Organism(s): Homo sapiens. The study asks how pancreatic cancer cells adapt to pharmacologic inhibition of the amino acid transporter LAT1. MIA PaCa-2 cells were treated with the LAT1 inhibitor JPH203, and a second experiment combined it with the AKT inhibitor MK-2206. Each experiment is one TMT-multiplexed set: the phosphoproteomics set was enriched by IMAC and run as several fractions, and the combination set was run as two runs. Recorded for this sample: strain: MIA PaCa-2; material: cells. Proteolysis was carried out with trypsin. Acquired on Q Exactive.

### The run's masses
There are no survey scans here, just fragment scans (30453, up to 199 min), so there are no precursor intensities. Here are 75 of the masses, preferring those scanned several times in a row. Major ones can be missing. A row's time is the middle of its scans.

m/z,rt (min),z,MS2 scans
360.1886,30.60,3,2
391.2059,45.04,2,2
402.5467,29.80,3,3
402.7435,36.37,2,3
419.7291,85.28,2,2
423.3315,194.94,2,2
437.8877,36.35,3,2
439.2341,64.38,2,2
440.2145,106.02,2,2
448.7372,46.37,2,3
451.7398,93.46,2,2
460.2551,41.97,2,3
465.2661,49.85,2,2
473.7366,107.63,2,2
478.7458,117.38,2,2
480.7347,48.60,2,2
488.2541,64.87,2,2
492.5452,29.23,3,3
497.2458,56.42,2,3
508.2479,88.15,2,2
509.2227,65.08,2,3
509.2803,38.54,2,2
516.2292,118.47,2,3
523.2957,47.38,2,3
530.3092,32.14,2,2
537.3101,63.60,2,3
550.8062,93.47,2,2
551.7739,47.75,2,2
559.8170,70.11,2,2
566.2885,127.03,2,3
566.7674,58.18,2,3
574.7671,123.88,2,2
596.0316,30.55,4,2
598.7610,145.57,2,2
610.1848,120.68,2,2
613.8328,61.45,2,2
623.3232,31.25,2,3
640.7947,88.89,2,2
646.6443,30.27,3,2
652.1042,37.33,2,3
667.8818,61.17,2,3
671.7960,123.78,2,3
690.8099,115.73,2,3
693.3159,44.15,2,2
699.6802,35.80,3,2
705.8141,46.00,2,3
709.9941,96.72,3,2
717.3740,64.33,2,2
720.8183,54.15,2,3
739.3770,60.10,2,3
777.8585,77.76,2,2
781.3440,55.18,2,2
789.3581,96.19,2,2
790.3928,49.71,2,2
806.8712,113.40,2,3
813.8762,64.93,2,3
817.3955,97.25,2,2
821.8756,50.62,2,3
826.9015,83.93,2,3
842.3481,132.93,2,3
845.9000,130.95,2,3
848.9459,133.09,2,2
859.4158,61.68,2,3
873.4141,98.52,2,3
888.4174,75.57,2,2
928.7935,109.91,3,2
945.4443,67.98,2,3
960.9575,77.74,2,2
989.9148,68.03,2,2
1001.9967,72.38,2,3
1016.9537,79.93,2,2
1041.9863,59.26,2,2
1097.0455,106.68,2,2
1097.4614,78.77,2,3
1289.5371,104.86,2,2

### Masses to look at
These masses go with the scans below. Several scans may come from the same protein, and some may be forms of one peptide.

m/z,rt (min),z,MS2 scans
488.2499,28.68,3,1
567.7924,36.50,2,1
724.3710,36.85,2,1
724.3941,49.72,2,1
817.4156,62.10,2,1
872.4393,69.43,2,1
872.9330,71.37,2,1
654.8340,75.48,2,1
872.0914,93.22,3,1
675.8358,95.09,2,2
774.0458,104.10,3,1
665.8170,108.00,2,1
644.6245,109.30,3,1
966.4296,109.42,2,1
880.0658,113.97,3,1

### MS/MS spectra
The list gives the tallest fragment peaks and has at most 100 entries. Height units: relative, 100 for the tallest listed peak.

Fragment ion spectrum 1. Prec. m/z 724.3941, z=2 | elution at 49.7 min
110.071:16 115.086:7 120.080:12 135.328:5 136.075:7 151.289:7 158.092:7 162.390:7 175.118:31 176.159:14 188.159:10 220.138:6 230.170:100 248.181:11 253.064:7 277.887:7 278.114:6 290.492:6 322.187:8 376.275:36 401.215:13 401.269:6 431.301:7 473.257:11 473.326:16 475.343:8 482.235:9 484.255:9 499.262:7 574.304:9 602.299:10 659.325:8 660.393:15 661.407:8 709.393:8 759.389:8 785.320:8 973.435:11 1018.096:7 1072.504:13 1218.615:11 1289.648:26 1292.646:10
Assigned peaks:
230.170 tag ion
376.275 y1
473.257 b3
475.343 y2
574.304 a4
602.299 b4
659.325 b5
661.407 y4
973.435 b8
1072.504 b9
Matches:
* (tmt)-GGEEGQGEVK(tmt) [90%]

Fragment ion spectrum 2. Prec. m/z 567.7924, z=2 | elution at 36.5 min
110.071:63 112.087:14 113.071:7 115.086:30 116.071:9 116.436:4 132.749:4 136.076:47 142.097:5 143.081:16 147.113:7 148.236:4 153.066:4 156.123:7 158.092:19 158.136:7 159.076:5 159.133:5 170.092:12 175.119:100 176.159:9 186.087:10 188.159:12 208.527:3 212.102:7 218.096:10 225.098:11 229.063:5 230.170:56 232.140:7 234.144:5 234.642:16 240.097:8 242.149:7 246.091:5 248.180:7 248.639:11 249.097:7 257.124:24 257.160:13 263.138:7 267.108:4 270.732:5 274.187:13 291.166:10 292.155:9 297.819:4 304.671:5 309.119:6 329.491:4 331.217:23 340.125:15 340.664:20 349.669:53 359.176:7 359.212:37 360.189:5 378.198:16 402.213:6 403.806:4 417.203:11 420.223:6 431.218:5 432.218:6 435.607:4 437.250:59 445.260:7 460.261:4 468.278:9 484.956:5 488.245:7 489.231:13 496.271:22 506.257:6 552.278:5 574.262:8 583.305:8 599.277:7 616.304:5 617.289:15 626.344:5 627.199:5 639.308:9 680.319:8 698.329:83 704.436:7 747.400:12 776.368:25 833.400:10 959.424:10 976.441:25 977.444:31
Assigned peaks:
110.071 immonium H
112.087 immonium R-NH3
136.076 immonium Y
158.092 y1-NH3
175.119 y1
225.098 HS internal
230.170 tag ion
257.160 y2-NH3
263.138 YV internal
274.187 y2
331.217 a1
340.125 HSD internal
340.664 b4-H2O^2
349.669 b4^2
359.212 b1
420.223 y3-NH3
437.250 y3
468.278 a2
496.271 b2
552.278 y4
583.305 b3
639.308 y5
680.319 b4-H2O
698.329 b4
776.368 y6
Matches:
* (tmt)-EHSDYVR [99%]

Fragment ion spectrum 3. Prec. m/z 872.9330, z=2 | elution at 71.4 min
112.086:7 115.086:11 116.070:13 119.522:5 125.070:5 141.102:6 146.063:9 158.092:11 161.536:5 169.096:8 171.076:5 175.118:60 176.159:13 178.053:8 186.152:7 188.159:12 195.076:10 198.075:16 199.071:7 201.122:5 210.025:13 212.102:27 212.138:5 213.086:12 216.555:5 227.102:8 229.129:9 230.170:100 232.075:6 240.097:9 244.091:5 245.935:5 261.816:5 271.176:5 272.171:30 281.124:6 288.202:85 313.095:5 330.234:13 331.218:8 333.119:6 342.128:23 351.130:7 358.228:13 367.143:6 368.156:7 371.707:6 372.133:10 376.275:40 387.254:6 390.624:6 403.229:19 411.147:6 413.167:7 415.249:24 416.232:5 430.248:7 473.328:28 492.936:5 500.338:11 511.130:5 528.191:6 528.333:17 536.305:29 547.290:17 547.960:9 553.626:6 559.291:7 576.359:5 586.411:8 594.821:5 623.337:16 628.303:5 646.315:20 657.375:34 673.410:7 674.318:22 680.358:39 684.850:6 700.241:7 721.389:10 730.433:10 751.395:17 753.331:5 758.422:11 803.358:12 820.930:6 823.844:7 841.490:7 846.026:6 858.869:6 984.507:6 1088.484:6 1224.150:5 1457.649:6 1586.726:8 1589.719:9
Assigned peaks:
112.086 immonium R-NH3
158.092 y1-NH3
175.118 y1
230.170 tag ion
271.176 y2-NH3
288.202 y2
330.234 a1
342.128 PED internal
358.228 b1
387.254 a2
403.229 y3
415.249 b2
500.338 a3
528.333 b3
628.303 y5-H2O
646.315 y5
657.375 b4
700.241 PEDQN(deam)D internal
758.422 b5
1088.484 y9
1457.649 b11
Matches:
* (tmt)-QGIETPEDQN(deam)DLR [95%]

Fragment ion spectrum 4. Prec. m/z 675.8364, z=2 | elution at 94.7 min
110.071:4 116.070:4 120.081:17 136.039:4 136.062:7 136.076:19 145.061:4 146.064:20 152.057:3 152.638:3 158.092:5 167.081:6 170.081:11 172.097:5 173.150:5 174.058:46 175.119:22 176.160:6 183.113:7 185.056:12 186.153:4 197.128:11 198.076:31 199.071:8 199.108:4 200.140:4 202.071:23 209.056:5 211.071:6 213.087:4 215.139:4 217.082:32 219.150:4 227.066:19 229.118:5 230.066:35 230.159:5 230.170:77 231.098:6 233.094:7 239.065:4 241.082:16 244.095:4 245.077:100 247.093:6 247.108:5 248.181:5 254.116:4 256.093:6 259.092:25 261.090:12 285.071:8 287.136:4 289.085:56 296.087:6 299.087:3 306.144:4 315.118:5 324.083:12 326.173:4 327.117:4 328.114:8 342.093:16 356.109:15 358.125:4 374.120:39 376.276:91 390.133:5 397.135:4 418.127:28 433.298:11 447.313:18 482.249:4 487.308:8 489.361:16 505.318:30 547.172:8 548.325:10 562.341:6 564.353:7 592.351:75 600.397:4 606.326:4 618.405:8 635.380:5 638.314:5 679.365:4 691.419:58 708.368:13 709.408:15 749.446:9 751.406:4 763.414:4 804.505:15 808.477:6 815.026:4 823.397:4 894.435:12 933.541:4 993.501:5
Assigned peaks:
146.064 a1
174.058 b1
230.170 tag ion
261.090 a2
289.085 b2
356.109 DEE-H2O internal
374.120 DEE internal
376.276 y1
390.133 a3
418.127 b3
487.308 y2-H2O
505.318 y2
547.172 b4
592.351 y3
691.419 y4
804.505 y5
933.541 y6
Matches:
* (ac)-MDEEIVSEK(tmt) [99%]

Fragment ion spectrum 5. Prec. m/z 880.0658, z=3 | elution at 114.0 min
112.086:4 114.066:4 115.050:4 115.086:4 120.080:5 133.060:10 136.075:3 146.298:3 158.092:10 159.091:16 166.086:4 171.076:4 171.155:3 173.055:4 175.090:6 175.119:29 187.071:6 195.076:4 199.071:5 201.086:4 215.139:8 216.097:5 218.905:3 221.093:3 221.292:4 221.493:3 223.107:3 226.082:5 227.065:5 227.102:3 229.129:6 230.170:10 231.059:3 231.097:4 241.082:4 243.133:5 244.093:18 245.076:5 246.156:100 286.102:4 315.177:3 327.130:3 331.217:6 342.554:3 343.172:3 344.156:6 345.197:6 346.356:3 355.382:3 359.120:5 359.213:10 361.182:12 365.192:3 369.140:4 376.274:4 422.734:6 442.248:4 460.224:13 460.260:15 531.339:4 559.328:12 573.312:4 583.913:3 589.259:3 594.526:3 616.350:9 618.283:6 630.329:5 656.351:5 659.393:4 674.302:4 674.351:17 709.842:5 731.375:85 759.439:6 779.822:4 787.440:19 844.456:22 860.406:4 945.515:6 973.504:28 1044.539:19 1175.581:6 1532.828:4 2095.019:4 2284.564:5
Assigned peaks:
112.086 immonium R-NH3
158.092 y1-NH3
173.055 GD internal
175.119 y1
187.071 N(deam)A internal
201.086 EA internal
215.139 LE-CO internal
216.097 NE-CO internal
226.082 NE-H2O internal
227.065 DE-H2O internal
229.129 y2-NH3
230.170 tag ion
243.133 LE internal
244.093 NE internal
245.076 DE internal
246.156 y2
331.217 a1
343.172 y3-H2O
344.156 y3-NH3
359.120 NDE internal
359.213 b1
361.182 y3
442.248 b2-H2O
460.260 b2
531.339 a3
559.328 b3
616.350 b4
618.283 y5
731.375 b5
844.456 b6
860.406 y7
973.504 b7
1044.539 b8
1175.581 b9
Matches:
* (tmt)-ETVGDLEAMNEMNDELQEN(deam)AR [98%]

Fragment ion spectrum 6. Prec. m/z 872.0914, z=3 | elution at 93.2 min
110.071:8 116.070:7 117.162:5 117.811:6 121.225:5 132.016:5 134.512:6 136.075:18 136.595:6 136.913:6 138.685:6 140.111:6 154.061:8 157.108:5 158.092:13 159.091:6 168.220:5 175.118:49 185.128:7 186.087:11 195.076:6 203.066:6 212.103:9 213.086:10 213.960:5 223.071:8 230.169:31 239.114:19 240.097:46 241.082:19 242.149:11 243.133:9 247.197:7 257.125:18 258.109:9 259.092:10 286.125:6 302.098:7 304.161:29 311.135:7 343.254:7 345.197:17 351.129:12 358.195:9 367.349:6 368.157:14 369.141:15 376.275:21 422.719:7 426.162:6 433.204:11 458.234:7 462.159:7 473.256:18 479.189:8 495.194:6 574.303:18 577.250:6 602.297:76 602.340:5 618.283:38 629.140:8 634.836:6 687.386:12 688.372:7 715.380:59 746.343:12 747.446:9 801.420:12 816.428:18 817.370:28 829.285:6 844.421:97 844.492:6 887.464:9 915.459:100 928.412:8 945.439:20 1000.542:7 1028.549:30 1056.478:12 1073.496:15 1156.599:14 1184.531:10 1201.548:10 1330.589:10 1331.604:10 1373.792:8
Assigned peaks:
157.108 y1-H2O
158.092 y1-NH3
175.118 y1
185.128 AL internal
186.087 QG internal
230.169 tag ion
240.097 QE-H2O internal
241.082 EE-H2O internal
242.149 LQ internal
243.133 EL internal
257.125 QQ internal
258.109 QE internal
259.092 EE internal
304.161 y2
345.197 b1
433.204 y3
473.256 b2
574.303 a3
602.297 b3
618.283 y5
687.386 a4
715.380 b4
746.343 y6
816.428 a5
817.370 y7
844.421 b5
887.464 a6
915.459 b6
928.412 y8-NH3
945.439 y8
1000.542 a7
1028.549 b7
1056.478 y9-NH3
1073.496 y9
1156.599 b8
1184.531 y10-NH3
1201.548 y10
1330.589 y11
Matches:
* (tmt)-DQELEALQQEQQQAQGQEER [99%]

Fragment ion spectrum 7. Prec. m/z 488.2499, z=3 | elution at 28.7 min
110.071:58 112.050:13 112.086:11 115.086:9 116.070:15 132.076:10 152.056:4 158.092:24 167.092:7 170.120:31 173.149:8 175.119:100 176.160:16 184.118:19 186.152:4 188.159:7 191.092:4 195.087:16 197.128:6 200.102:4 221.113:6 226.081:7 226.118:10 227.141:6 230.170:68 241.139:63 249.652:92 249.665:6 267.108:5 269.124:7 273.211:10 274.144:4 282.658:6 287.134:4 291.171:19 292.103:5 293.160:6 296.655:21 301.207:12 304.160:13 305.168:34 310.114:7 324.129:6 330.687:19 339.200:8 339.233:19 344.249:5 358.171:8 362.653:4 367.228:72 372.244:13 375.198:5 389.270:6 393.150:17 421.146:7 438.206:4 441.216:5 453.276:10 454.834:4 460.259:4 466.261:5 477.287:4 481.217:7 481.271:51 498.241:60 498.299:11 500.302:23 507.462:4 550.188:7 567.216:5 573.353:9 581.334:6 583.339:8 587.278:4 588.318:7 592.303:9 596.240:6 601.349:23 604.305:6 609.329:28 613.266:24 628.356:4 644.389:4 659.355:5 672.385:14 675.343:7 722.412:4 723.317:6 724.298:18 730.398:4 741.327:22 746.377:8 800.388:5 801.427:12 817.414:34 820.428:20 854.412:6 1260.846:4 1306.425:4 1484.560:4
Assigned peaks:
110.071 immonium H
112.086 immonium R-NH3
158.092 y1-NH3
167.092 GH-CO internal
175.119 y1
184.118 b1^2
195.087 GH internal
221.113 y3^2
230.170 tag ion
241.139 b2^2
267.108 HE internal
287.134 y2-NH3
296.655 b3-NH3^2
304.160 y2
305.168 b3^2
310.114 DGH internal
324.129 GHE internal
339.233 a1
362.653 y6-NH3^2
367.228 b1
441.216 y3
453.276 a2
481.217 y4-NH3
481.271 b2
498.241 y4
581.334 a3
592.303 b3-NH3
596.240 y5-NH3
609.329 b3
613.266 y5
722.412 b4
723.317 y6-H2O
724.298 y6-NH3
741.327 y6
854.412 y7
Matches:
* (tmt)-HNQLQDGHER [99%]

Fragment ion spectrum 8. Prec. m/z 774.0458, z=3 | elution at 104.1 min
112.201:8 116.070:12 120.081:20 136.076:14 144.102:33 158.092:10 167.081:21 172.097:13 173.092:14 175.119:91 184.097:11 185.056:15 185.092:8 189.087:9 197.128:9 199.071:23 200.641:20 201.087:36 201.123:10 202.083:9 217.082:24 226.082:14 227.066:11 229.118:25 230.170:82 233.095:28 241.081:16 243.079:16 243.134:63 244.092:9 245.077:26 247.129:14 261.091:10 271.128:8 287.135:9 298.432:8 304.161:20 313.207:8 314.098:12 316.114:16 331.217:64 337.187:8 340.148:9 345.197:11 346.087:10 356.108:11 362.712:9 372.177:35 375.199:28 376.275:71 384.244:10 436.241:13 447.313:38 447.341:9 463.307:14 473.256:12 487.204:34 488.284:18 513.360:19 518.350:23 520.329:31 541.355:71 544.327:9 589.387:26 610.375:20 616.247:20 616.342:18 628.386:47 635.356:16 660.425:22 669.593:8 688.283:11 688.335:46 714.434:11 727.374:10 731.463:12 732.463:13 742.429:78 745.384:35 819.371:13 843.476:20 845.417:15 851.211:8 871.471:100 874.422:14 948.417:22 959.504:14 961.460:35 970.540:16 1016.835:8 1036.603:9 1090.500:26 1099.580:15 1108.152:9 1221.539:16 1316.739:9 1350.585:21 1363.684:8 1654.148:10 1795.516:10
Assigned peaks:
158.092 y1-NH3
175.119 y1
230.170 tag ion
287.135 y2-NH3
304.161 y2
331.217 b1
375.199 y3
488.284 y4
513.360 a3
541.355 b3
610.375 b4-H2O
616.342 y5
628.386 b4
714.434 a5
727.374 y6-H2O
742.429 b5
745.384 y6
843.476 a6
871.471 b6
874.422 y7
961.460 y8
970.540 b7
1090.500 y9
1099.580 b8
1221.539 y10
1350.585 y11
Matches:
* (tmt)-TPISNEVEMESEEQIAER [99%]

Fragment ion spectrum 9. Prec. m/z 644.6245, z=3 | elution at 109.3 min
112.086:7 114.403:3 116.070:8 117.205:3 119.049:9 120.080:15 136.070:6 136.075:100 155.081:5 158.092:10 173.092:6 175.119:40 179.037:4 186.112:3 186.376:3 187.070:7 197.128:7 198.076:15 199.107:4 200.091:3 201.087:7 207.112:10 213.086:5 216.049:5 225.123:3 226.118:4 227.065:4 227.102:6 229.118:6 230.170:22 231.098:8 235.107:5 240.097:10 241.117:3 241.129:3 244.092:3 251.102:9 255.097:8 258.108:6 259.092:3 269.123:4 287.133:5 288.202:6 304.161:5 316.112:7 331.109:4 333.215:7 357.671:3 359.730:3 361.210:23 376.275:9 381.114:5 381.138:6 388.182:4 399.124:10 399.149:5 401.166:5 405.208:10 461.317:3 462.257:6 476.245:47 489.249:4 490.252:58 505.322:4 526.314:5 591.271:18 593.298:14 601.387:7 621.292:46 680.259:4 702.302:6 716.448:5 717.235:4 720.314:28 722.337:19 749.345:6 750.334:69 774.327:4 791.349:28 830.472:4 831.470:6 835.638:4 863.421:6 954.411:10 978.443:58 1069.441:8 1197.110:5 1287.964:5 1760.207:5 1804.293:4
Assigned peaks:
112.086 immonium R-NH3
136.075 immonium Y
155.081 AT-H2O internal
158.092 y1-NH3
173.092 AT internal
175.119 y1
187.070 DA internal
201.087 AE internal
207.112 YA-CO internal
213.086 TE-H2O internal
229.118 LD internal
230.170 tag ion
231.098 TE internal
235.107 YA internal
287.133 y2-NH3
304.161 y2
316.112 AED internal
333.215 a1
361.210 b1
388.182 y3-NH3
405.208 y3
462.257 a2
476.245 y4
490.252 b2
591.271 y5
593.298 a3
621.292 b3
702.302 y6-H2O
720.314 y6
722.337 a4
750.334 b4
774.327 y7-NH3
791.349 y7
863.421 b5
954.411 y8
978.443 b6
1069.441 y9
Matches:
* (tmt)-MEMELDYAEDATER [99%]

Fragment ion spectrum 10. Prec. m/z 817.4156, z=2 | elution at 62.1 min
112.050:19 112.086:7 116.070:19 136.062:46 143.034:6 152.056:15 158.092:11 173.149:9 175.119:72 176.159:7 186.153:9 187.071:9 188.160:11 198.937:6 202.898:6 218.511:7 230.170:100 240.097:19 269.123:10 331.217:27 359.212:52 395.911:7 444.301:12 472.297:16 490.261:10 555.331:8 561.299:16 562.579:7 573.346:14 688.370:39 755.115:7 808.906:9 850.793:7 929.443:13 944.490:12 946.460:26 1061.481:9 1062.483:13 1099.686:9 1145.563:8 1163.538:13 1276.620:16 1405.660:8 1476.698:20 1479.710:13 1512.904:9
Assigned peaks:
112.086 immonium R-NH3
158.092 y1-NH3
175.119 y1
230.170 tag ion
331.217 a1
359.212 b1
444.301 a2
472.297 b2
490.261 y4
555.331 b3-H2O
561.299 y5
573.346 b3
688.370 b4
808.906 p-NH3^2
944.490 b6
946.460 y8
1061.481 y9
Matches:
* (tmt)-ELTN(deam)QQEASVER [99%]

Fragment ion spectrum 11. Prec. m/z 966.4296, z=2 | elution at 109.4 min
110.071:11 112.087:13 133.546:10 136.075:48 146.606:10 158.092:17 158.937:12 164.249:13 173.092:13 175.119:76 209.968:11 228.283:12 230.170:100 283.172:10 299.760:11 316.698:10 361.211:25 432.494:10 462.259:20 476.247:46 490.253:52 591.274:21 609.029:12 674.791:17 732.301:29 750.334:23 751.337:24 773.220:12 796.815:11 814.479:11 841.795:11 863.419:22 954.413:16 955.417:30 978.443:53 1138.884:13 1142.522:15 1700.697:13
Same neutral mass as scan 9, in a different charge state and at about the same time. Shared peaks include scan 9's b2, b4, b5, b6, y1, y4, y5 and y8.
Assigned peaks:
112.087 immonium R-NH3
136.075 immonium Y
158.092 y1-NH3
173.092 AT internal
175.119 y1
230.170 tag ion
361.211 b1
462.259 a2
476.247 y4
490.253 b2
591.274 y5
750.334 b4
863.419 b5
954.413 y8
978.443 b6
Matches:
* (tmt)-MEMELDYAEDATER [99%]

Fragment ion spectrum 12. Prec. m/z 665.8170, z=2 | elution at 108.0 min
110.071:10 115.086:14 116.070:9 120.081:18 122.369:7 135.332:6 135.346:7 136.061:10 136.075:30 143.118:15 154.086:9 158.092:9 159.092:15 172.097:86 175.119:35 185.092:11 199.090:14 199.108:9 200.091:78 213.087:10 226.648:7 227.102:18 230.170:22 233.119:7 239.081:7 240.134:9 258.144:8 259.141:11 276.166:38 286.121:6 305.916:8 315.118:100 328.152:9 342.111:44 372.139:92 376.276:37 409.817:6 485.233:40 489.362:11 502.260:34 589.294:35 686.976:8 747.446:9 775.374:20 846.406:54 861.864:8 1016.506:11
Assigned peaks: no ion series assigned
Matches: no confident match

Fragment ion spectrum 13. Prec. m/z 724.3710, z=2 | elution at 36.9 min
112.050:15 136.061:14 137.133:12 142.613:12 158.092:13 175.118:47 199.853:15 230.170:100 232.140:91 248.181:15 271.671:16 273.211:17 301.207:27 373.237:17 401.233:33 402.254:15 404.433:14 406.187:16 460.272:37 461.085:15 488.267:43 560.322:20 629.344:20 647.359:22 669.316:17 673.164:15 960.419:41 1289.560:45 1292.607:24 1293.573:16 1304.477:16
Assigned peaks:
158.092 y1-NH3
175.118 y1
230.170 tag ion
232.140 y2
273.211 a1
301.207 b1
402.254 b2
560.322 b4
629.344 b5-H2O
647.359 b5
Matches:
* (tmt)-ATASSPTQQDGR [90%]

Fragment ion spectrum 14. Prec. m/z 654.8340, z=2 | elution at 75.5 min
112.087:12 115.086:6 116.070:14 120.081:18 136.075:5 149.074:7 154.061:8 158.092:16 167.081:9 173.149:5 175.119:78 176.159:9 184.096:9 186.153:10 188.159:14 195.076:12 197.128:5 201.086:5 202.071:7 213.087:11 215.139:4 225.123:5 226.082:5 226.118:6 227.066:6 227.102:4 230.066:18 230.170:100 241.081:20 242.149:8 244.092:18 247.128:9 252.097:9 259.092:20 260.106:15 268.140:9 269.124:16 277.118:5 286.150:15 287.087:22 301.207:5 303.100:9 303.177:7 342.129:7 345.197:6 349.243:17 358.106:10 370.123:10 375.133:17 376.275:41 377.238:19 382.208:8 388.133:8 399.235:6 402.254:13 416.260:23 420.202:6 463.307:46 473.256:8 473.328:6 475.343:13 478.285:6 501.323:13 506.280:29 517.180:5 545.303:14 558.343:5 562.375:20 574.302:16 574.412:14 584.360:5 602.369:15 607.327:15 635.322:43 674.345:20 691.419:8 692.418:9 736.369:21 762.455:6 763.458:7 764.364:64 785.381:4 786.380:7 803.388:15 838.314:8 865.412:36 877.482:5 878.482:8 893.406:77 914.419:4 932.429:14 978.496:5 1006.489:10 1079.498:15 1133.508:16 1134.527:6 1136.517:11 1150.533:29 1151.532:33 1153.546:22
Assigned peaks:
112.087 immonium R-NH3
120.081 immonium F
158.092 y1-NH3
175.119 y1
230.170 tag ion
286.150 y2-NH3
303.177 y2
349.243 a1
370.123 EEE-H2O internal
377.238 b1
388.133 EEE internal
399.235 y3-NH3
416.260 y3
478.285 a2
506.280 b2
517.180 EEEE internal
545.303 y4
607.327 a3
635.322 b3
674.345 y5
736.369 a4
764.364 b4
785.381 y6-H2O
803.388 y6
865.412 a5
893.406 b5
914.419 y7-H2O
932.429 y7
978.496 a6
1006.489 b6
Matches:
* (tmt)-FEEEELQR [99%]

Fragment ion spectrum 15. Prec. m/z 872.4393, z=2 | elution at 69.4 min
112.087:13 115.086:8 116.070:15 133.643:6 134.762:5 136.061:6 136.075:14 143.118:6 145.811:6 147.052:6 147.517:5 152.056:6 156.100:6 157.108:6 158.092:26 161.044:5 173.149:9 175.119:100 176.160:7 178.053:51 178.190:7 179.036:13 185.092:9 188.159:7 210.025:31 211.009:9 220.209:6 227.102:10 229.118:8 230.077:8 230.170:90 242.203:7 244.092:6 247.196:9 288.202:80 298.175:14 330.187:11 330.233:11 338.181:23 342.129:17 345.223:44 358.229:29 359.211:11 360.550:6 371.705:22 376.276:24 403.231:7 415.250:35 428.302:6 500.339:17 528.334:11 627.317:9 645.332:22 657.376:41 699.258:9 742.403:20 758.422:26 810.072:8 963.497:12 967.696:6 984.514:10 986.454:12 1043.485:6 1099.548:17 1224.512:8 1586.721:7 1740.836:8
Compared with scan 3, the neutral mass is about 0.99 Da lighter. The peaks in common include that scan's b1, b2, b3, b4, b5, y1, y2 and y3. Moved by the same mass: that scan's y5 to 645.332.
Assigned peaks:
112.087 immonium R-NH3
157.108 y1-H2O
158.092 y1-NH3
175.119 y1
227.102 PE internal
229.118 DL internal
230.077 ND internal
230.170 tag ion
244.092 DQ internal
288.202 y2
330.233 a1
342.129 PED internal
358.229 b1
403.231 y3
415.250 b2
500.339 a3
528.334 b3
627.317 y5-H2O
645.332 y5
657.376 b4
699.258 PEDQND internal
758.422 b5
984.514 b7
986.454 y8
1099.548 b8
Matches:
* (tmt)-QGIETPEDQNDLR [99%]

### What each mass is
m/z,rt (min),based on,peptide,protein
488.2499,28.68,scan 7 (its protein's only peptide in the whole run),(tmt)-HNQLQDGHER,SMARCD2 (rests on one peptide)
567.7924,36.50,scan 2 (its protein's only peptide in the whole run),(tmt)-EHSDYVR,UTP15 (rests on one peptide)
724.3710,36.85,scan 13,(tmt)-ATASSPTQQDGR,CEP250
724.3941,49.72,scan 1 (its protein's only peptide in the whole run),(tmt)-GGEEGQGEVK(tmt),CDR2L (rests on one peptide)
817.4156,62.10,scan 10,(tmt)-ELTN(deam)QQEASVER,DCTN1
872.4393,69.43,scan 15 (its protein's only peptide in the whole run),(tmt)-QGIETPEDQNDLR,SF1 (or a close relative) (rests on one peptide)
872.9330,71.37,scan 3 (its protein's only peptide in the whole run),(tmt)-QGIETPEDQN(deam)DLR,SF1 (or a close relative) (rests on one peptide)
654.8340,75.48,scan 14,(tmt)-FEEEELQR,DDX54
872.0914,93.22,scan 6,(tmt)-DQELEALQQEQQQAQGQEER,CEP250
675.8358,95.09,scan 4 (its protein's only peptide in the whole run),(ac)-MDEEIVSEK(tmt),SLC9A6 (rests on one peptide)
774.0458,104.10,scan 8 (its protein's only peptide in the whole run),(tmt)-TPISNEVEMESEEQIAER,KMT2E (rests on one peptide)
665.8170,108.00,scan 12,unknown,-
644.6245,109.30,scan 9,(tmt)-MEMELDYAEDATER,GPATCH8
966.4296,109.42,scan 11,(tmt)-MEMELDYAEDATER,GPATCH8
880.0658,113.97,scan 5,(tmt)-ETVGDLEAMNEMNDELQEN(deam)AR,DCTN1

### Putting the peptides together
- Scans 5 and 10: 2 peptides of Dynactin subunit 1 (DCTN1, Q14203). These scans cover residues 459-479 and 533-544 of its 1278 residues.
- Scans 6 and 13: 2 peptides of Centrosome-associated protein CEP250 (CEP250, Q9BV73). These scans cover residues 1816-1835 and 2328-2339 of its 2442 residues.